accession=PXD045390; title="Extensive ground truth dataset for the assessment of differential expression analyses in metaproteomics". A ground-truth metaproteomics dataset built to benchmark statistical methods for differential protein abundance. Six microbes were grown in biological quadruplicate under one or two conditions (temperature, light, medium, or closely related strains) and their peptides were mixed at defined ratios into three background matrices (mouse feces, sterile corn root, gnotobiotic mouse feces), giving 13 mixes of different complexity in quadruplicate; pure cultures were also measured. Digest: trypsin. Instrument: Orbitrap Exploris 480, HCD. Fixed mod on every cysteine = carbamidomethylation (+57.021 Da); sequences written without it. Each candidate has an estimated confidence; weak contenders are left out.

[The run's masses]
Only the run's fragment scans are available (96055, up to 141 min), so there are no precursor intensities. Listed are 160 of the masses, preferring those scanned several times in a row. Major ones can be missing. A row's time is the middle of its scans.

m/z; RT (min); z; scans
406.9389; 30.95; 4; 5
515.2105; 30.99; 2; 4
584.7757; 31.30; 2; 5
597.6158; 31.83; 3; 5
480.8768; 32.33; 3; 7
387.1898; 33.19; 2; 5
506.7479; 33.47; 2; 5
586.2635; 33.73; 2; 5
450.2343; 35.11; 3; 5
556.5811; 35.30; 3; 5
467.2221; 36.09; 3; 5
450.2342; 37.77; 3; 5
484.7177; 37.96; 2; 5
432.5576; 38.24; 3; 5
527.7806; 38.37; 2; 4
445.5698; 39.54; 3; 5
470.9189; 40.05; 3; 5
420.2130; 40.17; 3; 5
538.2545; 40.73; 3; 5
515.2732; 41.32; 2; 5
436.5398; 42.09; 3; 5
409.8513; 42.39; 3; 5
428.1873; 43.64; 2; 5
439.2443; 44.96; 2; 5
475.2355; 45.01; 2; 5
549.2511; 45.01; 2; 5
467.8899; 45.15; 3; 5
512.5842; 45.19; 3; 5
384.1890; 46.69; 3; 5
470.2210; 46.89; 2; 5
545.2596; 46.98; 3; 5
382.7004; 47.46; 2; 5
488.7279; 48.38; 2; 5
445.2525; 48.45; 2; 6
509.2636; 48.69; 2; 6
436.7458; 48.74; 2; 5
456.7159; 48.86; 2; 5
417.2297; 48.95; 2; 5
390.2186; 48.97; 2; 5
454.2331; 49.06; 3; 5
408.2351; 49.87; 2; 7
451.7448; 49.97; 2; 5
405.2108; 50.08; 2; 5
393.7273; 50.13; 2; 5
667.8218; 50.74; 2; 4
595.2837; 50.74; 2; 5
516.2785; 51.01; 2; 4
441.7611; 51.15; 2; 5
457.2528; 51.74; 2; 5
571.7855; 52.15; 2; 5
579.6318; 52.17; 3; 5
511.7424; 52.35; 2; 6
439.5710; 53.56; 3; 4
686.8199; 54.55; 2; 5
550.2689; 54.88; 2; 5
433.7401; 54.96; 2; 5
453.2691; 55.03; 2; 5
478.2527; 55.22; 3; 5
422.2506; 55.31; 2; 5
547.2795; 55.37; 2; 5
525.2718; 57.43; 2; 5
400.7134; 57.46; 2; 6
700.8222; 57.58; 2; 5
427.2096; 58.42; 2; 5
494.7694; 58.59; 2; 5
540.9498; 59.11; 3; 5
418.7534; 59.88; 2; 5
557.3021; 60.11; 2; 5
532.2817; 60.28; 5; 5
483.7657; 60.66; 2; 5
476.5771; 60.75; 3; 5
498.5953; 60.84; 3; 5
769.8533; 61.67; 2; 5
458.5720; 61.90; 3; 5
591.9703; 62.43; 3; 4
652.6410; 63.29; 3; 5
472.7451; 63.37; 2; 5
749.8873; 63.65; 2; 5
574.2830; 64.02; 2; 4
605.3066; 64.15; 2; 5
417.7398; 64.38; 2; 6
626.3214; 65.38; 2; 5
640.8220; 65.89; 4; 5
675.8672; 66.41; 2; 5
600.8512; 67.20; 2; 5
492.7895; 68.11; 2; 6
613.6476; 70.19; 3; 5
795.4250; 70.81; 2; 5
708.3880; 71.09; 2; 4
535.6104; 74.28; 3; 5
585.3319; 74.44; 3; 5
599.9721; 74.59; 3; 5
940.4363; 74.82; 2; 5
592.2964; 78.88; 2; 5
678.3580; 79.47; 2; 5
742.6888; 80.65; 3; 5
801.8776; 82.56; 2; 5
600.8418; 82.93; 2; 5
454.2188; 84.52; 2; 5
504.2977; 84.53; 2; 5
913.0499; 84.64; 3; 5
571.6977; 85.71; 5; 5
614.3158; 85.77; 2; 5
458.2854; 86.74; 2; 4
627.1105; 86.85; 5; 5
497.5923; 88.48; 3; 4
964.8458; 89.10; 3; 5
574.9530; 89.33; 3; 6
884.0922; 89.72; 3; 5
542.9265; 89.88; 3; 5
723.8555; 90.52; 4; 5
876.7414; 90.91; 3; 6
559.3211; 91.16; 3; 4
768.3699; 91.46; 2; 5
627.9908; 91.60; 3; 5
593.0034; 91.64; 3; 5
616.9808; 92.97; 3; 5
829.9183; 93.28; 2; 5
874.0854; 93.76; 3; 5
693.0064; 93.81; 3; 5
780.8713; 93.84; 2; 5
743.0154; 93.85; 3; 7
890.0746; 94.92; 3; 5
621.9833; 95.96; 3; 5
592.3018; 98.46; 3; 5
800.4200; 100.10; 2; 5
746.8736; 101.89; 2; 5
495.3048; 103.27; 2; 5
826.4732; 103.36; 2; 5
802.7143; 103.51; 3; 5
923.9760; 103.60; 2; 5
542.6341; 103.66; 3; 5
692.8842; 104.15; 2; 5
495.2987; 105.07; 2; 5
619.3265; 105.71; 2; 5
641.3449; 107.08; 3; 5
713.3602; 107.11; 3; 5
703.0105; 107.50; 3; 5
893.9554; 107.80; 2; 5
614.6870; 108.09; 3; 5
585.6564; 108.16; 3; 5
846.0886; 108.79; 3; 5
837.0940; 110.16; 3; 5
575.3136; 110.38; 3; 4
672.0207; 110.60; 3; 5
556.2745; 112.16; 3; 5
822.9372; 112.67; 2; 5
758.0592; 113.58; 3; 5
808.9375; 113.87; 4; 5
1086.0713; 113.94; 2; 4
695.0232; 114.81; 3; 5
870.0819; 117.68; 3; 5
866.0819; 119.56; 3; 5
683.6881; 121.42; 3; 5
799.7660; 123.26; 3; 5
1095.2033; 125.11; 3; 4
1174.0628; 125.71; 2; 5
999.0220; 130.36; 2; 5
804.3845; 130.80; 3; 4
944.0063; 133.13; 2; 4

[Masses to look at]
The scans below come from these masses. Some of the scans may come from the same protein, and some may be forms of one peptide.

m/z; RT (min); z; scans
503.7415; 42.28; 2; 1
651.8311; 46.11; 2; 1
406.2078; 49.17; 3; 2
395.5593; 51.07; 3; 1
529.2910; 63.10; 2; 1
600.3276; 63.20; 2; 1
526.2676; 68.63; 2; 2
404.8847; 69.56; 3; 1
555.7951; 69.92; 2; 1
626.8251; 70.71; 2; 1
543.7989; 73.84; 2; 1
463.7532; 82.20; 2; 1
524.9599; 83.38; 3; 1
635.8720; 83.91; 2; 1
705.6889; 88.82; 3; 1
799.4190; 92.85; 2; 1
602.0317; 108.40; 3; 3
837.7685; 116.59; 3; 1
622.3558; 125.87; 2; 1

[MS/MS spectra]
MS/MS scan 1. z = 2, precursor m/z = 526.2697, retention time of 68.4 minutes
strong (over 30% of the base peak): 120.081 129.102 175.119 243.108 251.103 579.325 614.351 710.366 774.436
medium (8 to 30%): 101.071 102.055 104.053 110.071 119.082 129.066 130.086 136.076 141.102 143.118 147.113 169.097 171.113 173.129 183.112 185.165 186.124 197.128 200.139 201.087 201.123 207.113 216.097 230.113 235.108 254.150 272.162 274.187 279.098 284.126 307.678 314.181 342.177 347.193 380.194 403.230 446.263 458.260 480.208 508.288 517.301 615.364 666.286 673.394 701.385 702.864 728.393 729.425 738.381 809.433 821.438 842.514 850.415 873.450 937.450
Interpreted peaks:
175.119,y1
508.288,y4
579.325,y5
710.366,y6
809.433,y7
129.066,b2
243.108,b3
342.177,b4
101.071,a2
314.181,a4
104.053,imm M
136.076,imm Y
Assignment: GANVMAGYLR (confidence 0.99)
From: Transmembrane AMP-binding acyltransferase family protein (RL1108, Q1MKA1, Rhizobium johnstonii)
Another precursor seems to contribute: KLSEMTNSETHLNIVEVR, charge 4, m/z 525.77; its peaks: y2 274.187, y3 403.230, b4 458.260, y6 729.425, y7 842.514

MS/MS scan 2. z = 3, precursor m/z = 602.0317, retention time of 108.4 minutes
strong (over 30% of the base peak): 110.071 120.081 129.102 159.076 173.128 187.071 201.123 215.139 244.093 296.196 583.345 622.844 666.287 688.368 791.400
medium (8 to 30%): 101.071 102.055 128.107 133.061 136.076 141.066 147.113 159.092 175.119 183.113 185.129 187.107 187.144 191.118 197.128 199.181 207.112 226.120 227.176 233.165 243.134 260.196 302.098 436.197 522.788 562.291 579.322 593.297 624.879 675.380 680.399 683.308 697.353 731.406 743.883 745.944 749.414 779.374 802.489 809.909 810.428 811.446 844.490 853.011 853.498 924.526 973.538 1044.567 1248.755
Interpreted peaks:
147.113,y1
260.196,y2
583.345,y5
811.446,y7
924.526,y8
1248.755,y11
624.879,y11 2+
745.944,y13 2+
802.489,y14 2+
853.011,y15 2+
201.123,b2
129.102,y1-H2O
680.399,y12-H2O 2+
844.490,y15-NH3 2+
183.113,b2-H2O
296.196,b3-H2O
173.128,a2
102.055,imm E
Assignment: VTILEPVKLEVPPELK (confidence 0.99)
From: Transmembrane AMP-binding acyltransferase family protein (RL1108, Q1MKA1, Rhizobium johnstonii)

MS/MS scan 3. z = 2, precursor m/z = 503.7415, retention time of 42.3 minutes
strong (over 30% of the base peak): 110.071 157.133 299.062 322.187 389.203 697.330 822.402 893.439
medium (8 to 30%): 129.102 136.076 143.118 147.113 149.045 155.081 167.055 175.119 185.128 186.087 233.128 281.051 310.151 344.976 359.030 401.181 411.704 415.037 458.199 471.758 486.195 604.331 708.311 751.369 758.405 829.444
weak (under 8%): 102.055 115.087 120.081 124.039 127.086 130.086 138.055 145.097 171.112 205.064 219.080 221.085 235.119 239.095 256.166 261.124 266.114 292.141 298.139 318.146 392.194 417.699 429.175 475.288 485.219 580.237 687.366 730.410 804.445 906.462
Interpreted peaks:
175.119,y1
322.187,y2
697.330,y5
417.699,y6 2+
310.151,b3
155.081,b2-H2O
292.141,b3-H2O
145.097,a2
110.071,imm H
120.081,imm F
136.076,imm Y
Assignment: TAHPYDFR (confidence 0.98)
From: Transmembrane AMP-binding acyltransferase family protein (RL1108, Q1MKA1, Rhizobium johnstonii)
Another precursor seems to contribute: IAAM[Oxidation]ESAGIK, charge 2, m/z 503.77; its peaks: y1 147.113, b2 185.128, b3 256.166, y5 475.288, y6 604.331, y7 751.369, y8 822.402, y9 893.439

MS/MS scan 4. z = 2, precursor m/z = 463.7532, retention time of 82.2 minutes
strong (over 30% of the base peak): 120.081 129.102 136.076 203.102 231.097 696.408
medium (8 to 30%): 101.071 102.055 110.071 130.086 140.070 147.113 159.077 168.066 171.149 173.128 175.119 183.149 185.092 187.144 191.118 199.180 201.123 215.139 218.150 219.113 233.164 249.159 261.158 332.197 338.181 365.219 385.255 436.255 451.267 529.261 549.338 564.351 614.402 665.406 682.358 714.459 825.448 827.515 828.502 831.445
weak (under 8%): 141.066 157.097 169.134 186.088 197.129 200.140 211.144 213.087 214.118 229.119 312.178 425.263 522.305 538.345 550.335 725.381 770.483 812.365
Interpreted peaks:
147.113,y1
218.150,y2
365.219,y3
436.255,y4
549.338,y5
696.408,y6
825.448,y7
231.097,b2
129.102,y1-H2O
130.086,y1-NH3
200.140,y2-H2O
201.123,y2-NH3
213.087,b2-H2O
203.102,a2
191.118,int. AF-CO
219.113,int. AF
233.164,int. FL-CO
261.158,int. FL
332.197,int. FLA
102.055,imm E
120.081,imm F
Assignment: TEFLAFAK (confidence 0.99)
From: Transmembrane AMP-binding acyltransferase family protein (RL1108, Q1MKA1, Rhizobium johnstonii)
Another precursor seems to contribute: DGEKVPVTLLYR, charge 3, m/z 463.93; its peaks: y1 175.119, y2 338.181, y3 451.267, b5 529.261, y4 564.351, b7 725.381

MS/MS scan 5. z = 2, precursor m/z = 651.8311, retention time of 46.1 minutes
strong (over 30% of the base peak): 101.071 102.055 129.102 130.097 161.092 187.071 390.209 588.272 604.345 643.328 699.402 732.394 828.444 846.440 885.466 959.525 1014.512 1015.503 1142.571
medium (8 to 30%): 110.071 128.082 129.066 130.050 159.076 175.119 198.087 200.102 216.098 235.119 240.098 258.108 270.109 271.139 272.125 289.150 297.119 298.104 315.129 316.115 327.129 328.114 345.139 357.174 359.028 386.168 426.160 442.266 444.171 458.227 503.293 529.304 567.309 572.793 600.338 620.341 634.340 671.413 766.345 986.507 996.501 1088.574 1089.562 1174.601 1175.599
Interpreted peaks:
161.092,y2
289.150,y3
442.266,b4
529.304,b5
600.338,b6
699.402,b7
828.444,b8
885.466,b9
1014.512,b10
1142.571,b11
271.139,y3-H2O
272.125,y3-NH3
996.501,b10-H2O
671.413,a7
297.119,int. GEQ-H2O
298.104,int. EGE-H2O
315.129,int. GEQ
316.115,int. EGE
357.174,int. AVEG
386.168,int. GEQA
444.171,int. EGEQ
101.071,imm Q
102.055,imm E
Assignment: KLAESAVEGEQAA (confidence 0.99)
From: Transmembrane AMP-binding acyltransferase family protein (RL1108, Q1MKA1, Rhizobium johnstonii)
Another precursor seems to contribute: QSELNQTISQR, charge 2, m/z 652.33; its peaks: y1 175.119, b2 216.098, b3 345.139, y3 390.209, b4 458.227, y4 503.293, y5 604.345, y6 732.394, y7 846.440, y8 959.525, y9 1088.574, y10 1175.599

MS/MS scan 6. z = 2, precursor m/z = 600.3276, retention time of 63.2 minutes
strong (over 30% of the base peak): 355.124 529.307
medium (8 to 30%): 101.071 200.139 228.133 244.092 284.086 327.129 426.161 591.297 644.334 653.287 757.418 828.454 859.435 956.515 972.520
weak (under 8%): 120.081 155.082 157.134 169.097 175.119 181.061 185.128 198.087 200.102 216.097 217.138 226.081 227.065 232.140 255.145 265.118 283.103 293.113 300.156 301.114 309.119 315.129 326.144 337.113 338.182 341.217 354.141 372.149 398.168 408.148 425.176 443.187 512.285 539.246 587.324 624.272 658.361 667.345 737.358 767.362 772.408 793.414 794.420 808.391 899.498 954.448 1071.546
Interpreted peaks:
175.119,y1
587.324,y6
658.361,y7
772.408,y8
859.435,y9
972.520,y10
228.133,b2
341.217,b3
667.345,b7-NH3
794.420,b8-H2O
200.139,a2
101.071,imm Q
Assignment: NILSNAAQAAAR (confidence 0.90)
From: Transmembrane AMP-binding acyltransferase family protein (RL1108, Q1MKA1, Rhizobium johnstonii)
Another precursor seems to contribute: QDGAALDPSLGR, charge 2, m/z 600.30; its peaks: y2 232.140, b2 244.092, b3 301.114, b4 372.149, b5 443.187, y5 529.307, y6 644.334, y7 757.418, y8 828.454, y10 956.515, y11 1071.546

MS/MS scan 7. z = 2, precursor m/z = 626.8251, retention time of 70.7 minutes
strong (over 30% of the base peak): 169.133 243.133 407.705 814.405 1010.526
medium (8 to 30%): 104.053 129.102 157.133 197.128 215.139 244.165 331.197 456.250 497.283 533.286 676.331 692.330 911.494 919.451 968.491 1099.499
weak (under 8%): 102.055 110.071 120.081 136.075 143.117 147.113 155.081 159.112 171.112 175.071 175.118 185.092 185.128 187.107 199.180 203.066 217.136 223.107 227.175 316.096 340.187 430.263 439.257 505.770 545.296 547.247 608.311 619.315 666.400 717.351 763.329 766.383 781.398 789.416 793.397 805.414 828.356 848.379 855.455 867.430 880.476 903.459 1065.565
Interpreted peaks:
175.118,y1
547.247,y5
717.351,y7
814.405,y8
407.705,y8 2+
1010.526,y10
505.770,y10 2+
243.133,b2
340.187,b3
439.257,b4
215.139,a2
102.055,imm E
Assignment: LEPVPGIEEGGR (confidence 0.90)
From: Transmembrane AMP-binding acyltransferase family protein (RL1108, Q1MKA1, Rhizobium johnstonii)
Another precursor seems to contribute: DSMNLM[Oxidation]DVSPK, charge 2, m/z 626.78; its peaks: y1 147.113, b2 203.066, y2 244.165, y3 331.197, y4 430.263, y5 545.296, y6 692.330, y7 805.414, y8 919.451

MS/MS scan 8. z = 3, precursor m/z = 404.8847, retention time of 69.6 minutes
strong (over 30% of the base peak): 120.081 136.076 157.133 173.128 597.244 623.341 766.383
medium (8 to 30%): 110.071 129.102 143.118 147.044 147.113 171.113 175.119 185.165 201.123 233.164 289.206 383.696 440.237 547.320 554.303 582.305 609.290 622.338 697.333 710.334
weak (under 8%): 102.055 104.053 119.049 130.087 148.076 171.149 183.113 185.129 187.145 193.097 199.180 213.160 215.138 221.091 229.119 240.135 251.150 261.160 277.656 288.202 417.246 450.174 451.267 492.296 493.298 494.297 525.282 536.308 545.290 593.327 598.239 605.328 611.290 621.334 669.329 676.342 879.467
Interpreted peaks:
175.119,y1
417.246,y3
554.303,y4
277.656,y4 2+
669.329,y5
766.383,y6
383.696,y6 2+
879.467,y7
440.237,y7 2+
221.091,b2
193.097,a2
102.055,imm E
110.071,imm H
136.076,imm Y
Assignment: YGILPDHLER (confidence 0.99)
From: Transmembrane AMP-binding acyltransferase family protein (RL1108, Q1MKA1, Rhizobium johnstonii)

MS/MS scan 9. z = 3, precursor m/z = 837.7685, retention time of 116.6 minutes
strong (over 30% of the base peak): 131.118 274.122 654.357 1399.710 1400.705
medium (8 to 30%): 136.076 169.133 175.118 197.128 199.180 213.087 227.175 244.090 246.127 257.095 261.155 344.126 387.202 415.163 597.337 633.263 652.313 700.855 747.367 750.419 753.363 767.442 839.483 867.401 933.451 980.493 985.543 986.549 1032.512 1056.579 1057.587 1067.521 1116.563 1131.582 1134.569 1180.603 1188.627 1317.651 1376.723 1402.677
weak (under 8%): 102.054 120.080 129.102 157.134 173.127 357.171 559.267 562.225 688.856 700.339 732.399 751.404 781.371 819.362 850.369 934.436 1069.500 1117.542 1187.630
Interpreted peaks:
261.155,y2
652.313,y5
753.363,y6
867.401,y7
980.493,y8
1067.521,y9
1180.603,y10
1376.723,y12
227.175,b2
732.399,b7
1134.569,b11
129.102,y1-H2O
850.369,y7-NH3
1116.563,b11-H2O
199.180,a2
102.054,imm E
136.076,imm Y
Assignment: ILEGYGVTETAPVISINTPMYNK with an M+1 precursor (confidence 0.90)
From: Transmembrane AMP-binding acyltransferase family protein (RL1108, Q1MKA1, Rhizobium johnstonii)

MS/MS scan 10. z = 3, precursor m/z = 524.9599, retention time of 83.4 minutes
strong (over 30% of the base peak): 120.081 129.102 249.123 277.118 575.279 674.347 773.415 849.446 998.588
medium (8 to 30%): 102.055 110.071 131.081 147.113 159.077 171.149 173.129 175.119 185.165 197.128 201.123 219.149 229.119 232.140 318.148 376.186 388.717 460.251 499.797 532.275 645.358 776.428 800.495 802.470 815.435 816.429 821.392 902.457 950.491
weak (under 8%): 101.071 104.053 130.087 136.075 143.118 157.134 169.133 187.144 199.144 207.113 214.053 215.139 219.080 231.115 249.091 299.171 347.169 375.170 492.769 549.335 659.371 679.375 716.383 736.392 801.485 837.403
Interpreted peaks:
147.113,y1
802.470,y7
998.588,y9
499.797,y9 2+
549.335,y10 2+
159.077,b2
129.102,y1-H2O
130.087,y1-NH3
131.081,a2
102.055,imm E
104.053,imm M
Assignment: TGSMVVPVKIDGLEK (confidence 0.90)
From: Transmembrane AMP-binding acyltransferase family protein (RL1108, Q1MKA1, Rhizobium johnstonii)
Another precursor seems to contribute: FEVVDLDGR, charge 2, m/z 525.27; its peaks: y1 175.119, y2 232.140, b2 277.118, y3 347.169, b3 376.186, y4 460.251, y5 575.279, y6 674.347, y7 773.415, y8 902.457

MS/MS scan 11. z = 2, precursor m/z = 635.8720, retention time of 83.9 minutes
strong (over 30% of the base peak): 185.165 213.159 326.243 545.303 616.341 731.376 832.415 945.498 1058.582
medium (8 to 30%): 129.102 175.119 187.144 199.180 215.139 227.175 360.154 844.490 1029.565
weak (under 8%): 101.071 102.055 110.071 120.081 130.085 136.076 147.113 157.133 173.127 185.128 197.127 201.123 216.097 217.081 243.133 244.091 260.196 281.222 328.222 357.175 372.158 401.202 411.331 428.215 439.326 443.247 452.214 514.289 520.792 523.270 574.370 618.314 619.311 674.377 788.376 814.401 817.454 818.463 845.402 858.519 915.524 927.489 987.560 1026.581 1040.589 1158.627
Interpreted peaks:
175.119,y1
545.303,y5
616.341,y6
832.415,y8
945.498,y9
1058.582,y10
213.159,b2
326.243,b3
439.326,b4
814.401,y8-H2O
927.489,y9-H2O
520.792,y10-H2O 2+
185.165,a2
411.331,a4
187.144,int. LT-CO
197.127,int. LT-H2O
199.180,int. LL-CO
215.139,int. LT
217.081,int. TD
227.175,int. LL
328.222,int. LLT
401.202,int. LTDA
443.247,int. LLTD
Assignment: LVLLTDAPTATR (confidence 0.99)
From: Transmembrane AMP-binding acyltransferase family protein (RL1108, Q1MKA1, Rhizobium johnstonii)
Another precursor seems to contribute: IENALGEAVLSR, charge 2, m/z 636.35; its peaks: b2 243.133, b3 357.175, b4 428.215, y8 844.490, y9 915.524, y10 1029.565

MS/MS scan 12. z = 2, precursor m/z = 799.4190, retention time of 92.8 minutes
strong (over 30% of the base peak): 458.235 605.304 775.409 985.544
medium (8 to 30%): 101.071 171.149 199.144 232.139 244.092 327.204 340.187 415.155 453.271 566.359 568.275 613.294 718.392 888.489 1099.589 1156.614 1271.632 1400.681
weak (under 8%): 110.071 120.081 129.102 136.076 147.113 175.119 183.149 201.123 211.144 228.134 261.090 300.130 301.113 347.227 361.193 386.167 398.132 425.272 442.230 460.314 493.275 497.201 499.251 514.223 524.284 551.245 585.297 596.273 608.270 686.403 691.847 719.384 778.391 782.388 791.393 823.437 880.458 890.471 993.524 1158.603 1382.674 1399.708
Interpreted peaks:
175.119,y1
232.139,y2
458.235,y4
605.304,y5
718.392,y6
775.409,y7
888.489,y8
985.544,y9
493.275,y9 2+
1099.589,y10
1156.614,y11
1271.632,y12
1399.708,y13
199.144,b2
327.204,b3
442.230,b4
499.251,b5
613.294,b6
823.437,b8
880.458,b9
993.524,b10
1382.674,y13-NH3
691.847,y13-NH3 2+
596.273,b6-NH3
171.149,a2
585.297,a6
183.149,int. PI-CO
211.144,int. PI
228.134,int. VQ
244.092,int. QD
301.113,int. QDG
415.155,int. QDGN
101.071,imm Q
120.081,imm F
Assignment: VVQDGNPIGIFPEGR (confidence 0.99)
From: Transmembrane AMP-binding acyltransferase family protein (RL1108, Q1MKA1, Rhizobium johnstonii)

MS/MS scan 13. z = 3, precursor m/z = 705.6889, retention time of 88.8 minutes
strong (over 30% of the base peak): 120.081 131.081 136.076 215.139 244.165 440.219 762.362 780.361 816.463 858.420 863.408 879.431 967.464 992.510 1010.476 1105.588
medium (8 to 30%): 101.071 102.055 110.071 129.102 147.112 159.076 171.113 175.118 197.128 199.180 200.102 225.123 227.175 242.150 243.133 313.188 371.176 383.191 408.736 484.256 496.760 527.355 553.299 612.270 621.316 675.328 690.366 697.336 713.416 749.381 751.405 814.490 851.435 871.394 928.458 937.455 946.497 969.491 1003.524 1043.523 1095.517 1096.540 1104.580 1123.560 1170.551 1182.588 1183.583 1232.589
Interpreted peaks:
147.112,y1
244.165,y2
675.328,y7
762.362,y8
863.408,y9
1010.476,y10
1123.560,y11
612.270,b5
780.361,b7
879.431,b8
440.219,b8 2+
992.510,b9
496.760,b9 2+
1105.588,b10
553.299,b10 2+
749.381,b14 2+
129.102,y1-H2O
858.420,y17-H2O 2+
851.435,a8
131.081,int. GT-CO
159.076,int. GT
171.113,int. AV
199.180,int. IL-CO
227.175,int. IL
383.191,int. DPAV
101.071,imm Q
102.055,imm E
120.081,imm F
Assignment: RQPDDPAVILFTSGSEGTPK (confidence 0.90)
From: Transmembrane AMP-binding acyltransferase family protein (RL1108, Q1MKA1, Rhizobium johnstonii)

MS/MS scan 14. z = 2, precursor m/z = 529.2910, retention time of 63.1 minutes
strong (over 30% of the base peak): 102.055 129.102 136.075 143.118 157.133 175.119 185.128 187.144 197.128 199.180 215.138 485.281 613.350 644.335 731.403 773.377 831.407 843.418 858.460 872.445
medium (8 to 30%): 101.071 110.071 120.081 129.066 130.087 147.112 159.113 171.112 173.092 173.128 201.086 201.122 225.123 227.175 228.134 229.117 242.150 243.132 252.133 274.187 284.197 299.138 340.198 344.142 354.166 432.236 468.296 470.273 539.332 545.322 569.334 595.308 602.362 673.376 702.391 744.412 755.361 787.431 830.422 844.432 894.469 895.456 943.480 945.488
Interpreted peaks:
175.119,y1
644.335,y6
773.377,y7
872.445,y8
943.480,y9
185.128,b2
284.197,b3
755.361,y7-H2O
157.133,a2
344.142,int. VED
102.055,imm E
Assignment: LAVEDPVTGR with an M+1 precursor (confidence 0.99)
From: Transmembrane AMP-binding acyltransferase family protein (RL1108, Q1MKA1, Rhizobium johnstonii)

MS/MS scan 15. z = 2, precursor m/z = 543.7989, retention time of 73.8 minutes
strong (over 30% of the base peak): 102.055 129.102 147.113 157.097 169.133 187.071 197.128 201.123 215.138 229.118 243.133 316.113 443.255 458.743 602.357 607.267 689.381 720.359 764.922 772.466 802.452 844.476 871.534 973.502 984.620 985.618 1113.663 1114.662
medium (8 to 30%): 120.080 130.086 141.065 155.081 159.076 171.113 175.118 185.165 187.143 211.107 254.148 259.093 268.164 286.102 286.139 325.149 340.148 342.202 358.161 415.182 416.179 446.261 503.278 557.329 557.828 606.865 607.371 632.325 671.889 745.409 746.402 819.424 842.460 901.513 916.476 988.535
Interpreted peaks:
147.113,y1
607.267,y5
720.359,y6
819.424,y7
916.476,y8
458.743,y8 2+
973.502,y9
171.113,b2
268.164,b3
129.102,y1-H2O
130.086,y1-NH3
102.055,imm E
Assignment: LGPVIAEMEK (confidence 0.90)
From: Transmembrane AMP-binding acyltransferase family protein (RL1108, Q1MKA1, Rhizobium johnstonii)

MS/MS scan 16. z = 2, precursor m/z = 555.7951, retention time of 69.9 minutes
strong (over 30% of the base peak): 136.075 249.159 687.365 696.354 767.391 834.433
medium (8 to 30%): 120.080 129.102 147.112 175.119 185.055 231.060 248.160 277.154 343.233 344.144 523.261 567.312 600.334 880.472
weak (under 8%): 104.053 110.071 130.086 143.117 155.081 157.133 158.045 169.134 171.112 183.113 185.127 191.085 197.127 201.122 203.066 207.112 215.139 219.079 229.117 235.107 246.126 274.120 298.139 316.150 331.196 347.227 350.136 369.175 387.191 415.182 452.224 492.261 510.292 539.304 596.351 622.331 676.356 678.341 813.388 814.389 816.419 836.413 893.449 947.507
Interpreted peaks:
147.112,y1
343.233,y3
600.334,y6
687.365,y7
834.433,y8
277.154,b2
129.102,y1-H2O
130.086,y1-NH3
816.419,y8-H2O
249.159,a2
169.134,int. PV-CO
197.127,int. PV
207.112,int. FS-CO
235.107,int. FS
298.139,int. AEP
120.080,imm F
136.075,imm Y
Assignment: YIFSGAEPVK (confidence 0.99)
From: Transmembrane AMP-binding acyltransferase family protein (RL1108, Q1MKA1, Rhizobium johnstonii)

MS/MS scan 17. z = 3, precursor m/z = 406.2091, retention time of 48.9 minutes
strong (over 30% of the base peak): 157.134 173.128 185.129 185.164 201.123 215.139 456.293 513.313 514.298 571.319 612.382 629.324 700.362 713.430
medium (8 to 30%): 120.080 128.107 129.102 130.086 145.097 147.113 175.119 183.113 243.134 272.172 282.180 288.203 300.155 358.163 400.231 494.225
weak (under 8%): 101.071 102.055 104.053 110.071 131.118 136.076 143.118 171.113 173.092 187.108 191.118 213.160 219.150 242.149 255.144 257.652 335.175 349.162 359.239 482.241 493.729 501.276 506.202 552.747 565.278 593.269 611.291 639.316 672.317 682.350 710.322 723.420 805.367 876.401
Interpreted peaks:
147.113,y1
335.175,y3
482.241,y4
611.291,y5
805.367,y7
876.401,y8
213.160,b2
129.102,y1-H2O
130.086,y1-NH3
593.269,y5-H2O
493.729,y9-H2O 2+
494.225,y9-NH3 2+
185.164,a2
101.071,imm Q
102.055,imm E
104.053,imm M
110.071,imm H
120.080,imm F
Assignment: VIQAGHEFGMK (confidence 0.90)
From: Transmembrane AMP-binding acyltransferase family protein (RL1108, Q1MKA1, Rhizobium johnstonii)
Another precursor seems to contribute: VTVLQPR, charge 2, m/z 406.75; its peaks: y1 175.119, b2 201.123, y2 272.172, y3 400.231, y4 513.313, y5 612.382, y6 713.430

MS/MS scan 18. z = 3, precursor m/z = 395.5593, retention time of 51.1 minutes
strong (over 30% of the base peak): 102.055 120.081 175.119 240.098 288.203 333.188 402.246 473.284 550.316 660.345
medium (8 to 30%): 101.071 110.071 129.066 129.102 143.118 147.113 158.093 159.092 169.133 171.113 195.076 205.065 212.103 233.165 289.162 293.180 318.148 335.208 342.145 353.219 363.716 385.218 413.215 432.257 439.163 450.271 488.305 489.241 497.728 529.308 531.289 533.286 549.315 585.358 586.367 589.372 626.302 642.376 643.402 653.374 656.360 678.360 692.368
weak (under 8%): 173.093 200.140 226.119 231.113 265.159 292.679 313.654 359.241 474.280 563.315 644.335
Interpreted peaks:
175.119,y1
333.188,y3
432.257,y4
529.308,y5
265.159,y5 2+
644.335,y6
656.360,b6
158.093,y1-NH3
102.055,imm E
Assignment: KLAVEDPVTGR (confidence 0.99)
From: Transmembrane AMP-binding acyltransferase family protein (RL1108, Q1MKA1, Rhizobium johnstonii)

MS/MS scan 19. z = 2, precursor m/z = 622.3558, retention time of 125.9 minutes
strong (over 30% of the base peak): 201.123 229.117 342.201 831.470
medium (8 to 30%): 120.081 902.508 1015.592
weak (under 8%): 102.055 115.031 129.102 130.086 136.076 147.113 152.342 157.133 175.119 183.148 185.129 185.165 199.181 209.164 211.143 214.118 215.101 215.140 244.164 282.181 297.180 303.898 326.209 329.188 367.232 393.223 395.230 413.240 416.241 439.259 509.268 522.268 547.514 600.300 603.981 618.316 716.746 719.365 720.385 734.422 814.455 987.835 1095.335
Interpreted peaks:
175.119,y1
393.223,y3
522.268,y4
734.422,y6
831.470,y7
416.241,y7 2+
902.508,y8
1015.592,y9
229.117,b2
342.201,b3
413.240,b4
395.230,b4-H2O
201.123,a2
157.133,int. LA-CO
183.148,int. PL-CO
185.129,int. LA
211.143,int. PL
282.181,int. LAP
102.055,imm E
120.081,imm F
Assignment: DLLAPLVEAFR (confidence 0.98)
From: alpha-L-fucosidase (pRL120678, Q1M3D8, Rhizobium johnstonii)

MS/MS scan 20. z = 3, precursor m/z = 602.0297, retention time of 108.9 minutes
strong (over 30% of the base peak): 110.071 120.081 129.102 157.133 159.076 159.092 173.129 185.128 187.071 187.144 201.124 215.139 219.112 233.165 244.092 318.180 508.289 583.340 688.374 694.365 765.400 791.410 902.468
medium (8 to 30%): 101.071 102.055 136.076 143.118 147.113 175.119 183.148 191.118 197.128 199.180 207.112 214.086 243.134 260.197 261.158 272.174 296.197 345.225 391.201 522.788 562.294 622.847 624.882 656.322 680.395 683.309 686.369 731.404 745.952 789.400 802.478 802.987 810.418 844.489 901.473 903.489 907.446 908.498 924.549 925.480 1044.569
Same precursor as scan 2. Recurring here: that scan's b2, y1, y2, y5, y11 2+, y13 2+ and y14 2+.
Interpreted peaks:
147.113,y1
260.197,y2
583.340,y5
924.549,y8
624.882,y11 2+
745.952,y13 2+
802.478,y14 2+
201.124,b2
129.102,y1-H2O
680.395,y12-H2O 2+
844.489,y15-NH3 2+
296.197,b3-H2O
173.129,a2
102.055,imm E
Assignment: VTILEPVKLEVPPELK (confidence 0.90)
From: Transmembrane AMP-binding acyltransferase family protein (RL1108, Q1MKA1, Rhizobium johnstonii)

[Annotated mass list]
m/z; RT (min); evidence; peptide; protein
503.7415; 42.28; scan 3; TAHPYDFR; Transmembrane AMP-binding acyltransferase family protein (Q1MKA1)
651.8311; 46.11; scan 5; KLAESAVEGEQAA; Transmembrane AMP-binding acyltransferase family protein (Q1MKA1)
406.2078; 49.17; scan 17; VIQAGHEFGMK; Transmembrane AMP-binding acyltransferase family protein (Q1MKA1)
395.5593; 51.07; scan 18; KLAVEDPVTGR; Transmembrane AMP-binding acyltransferase family protein (Q1MKA1)
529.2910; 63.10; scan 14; LAVEDPVTGR with an M+1 precursor; Transmembrane AMP-binding acyltransferase family protein (Q1MKA1)
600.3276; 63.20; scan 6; NILSNAAQAAAR; Transmembrane AMP-binding acyltransferase family protein (Q1MKA1)
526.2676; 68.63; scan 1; GANVMAGYLR; Transmembrane AMP-binding acyltransferase family protein (Q1MKA1)
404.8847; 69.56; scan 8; YGILPDHLER; Transmembrane AMP-binding acyltransferase family protein (Q1MKA1)
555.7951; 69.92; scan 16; YIFSGAEPVK; Transmembrane AMP-binding acyltransferase family protein (Q1MKA1)
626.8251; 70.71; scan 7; LEPVPGIEEGGR; Transmembrane AMP-binding acyltransferase family protein (Q1MKA1)
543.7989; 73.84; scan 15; LGPVIAEMEK; Transmembrane AMP-binding acyltransferase family protein (Q1MKA1)
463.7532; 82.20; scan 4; TEFLAFAK; Transmembrane AMP-binding acyltransferase family protein (Q1MKA1)
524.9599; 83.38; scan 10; TGSMVVPVKIDGLEK; Transmembrane AMP-binding acyltransferase family protein (Q1MKA1)
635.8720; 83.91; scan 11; LVLLTDAPTATR; Transmembrane AMP-binding acyltransferase family protein (Q1MKA1)
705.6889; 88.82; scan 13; RQPDDPAVILFTSGSEGTPK; Transmembrane AMP-binding acyltransferase family protein (Q1MKA1)
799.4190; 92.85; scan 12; VVQDGNPIGIFPEGR; Transmembrane AMP-binding acyltransferase family protein (Q1MKA1)
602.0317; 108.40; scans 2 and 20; VTILEPVKLEVPPELK; Transmembrane AMP-binding acyltransferase family protein (Q1MKA1)
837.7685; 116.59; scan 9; ILEGYGVTETAPVISINTPMYNK with an M+1 precursor; Transmembrane AMP-binding acyltransferase family protein (Q1MKA1)
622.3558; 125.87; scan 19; DLLAPLVEAFR; alpha-L-fucosidase (Q1M3D8)

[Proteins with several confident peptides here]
- Scans 1, 2, 3, 4, 5, 6, 7, 8, 9, 10, 11, 12, 13, 14, 15, 16, 17, 18 and 20: 18 peptides of Transmembrane AMP-binding acyltransferase family protein (RL1108, Q1MKA1, Rhizobium johnstonii). These scans cover residues 125-134, 514-528, 549-563, 584-599, 633-654, 740-749, 782-801, 809-820, 892-899, 903-912, 927-949, 964-975, 980-989, 1067-1086 and 1119-1131 of its 1131 residues.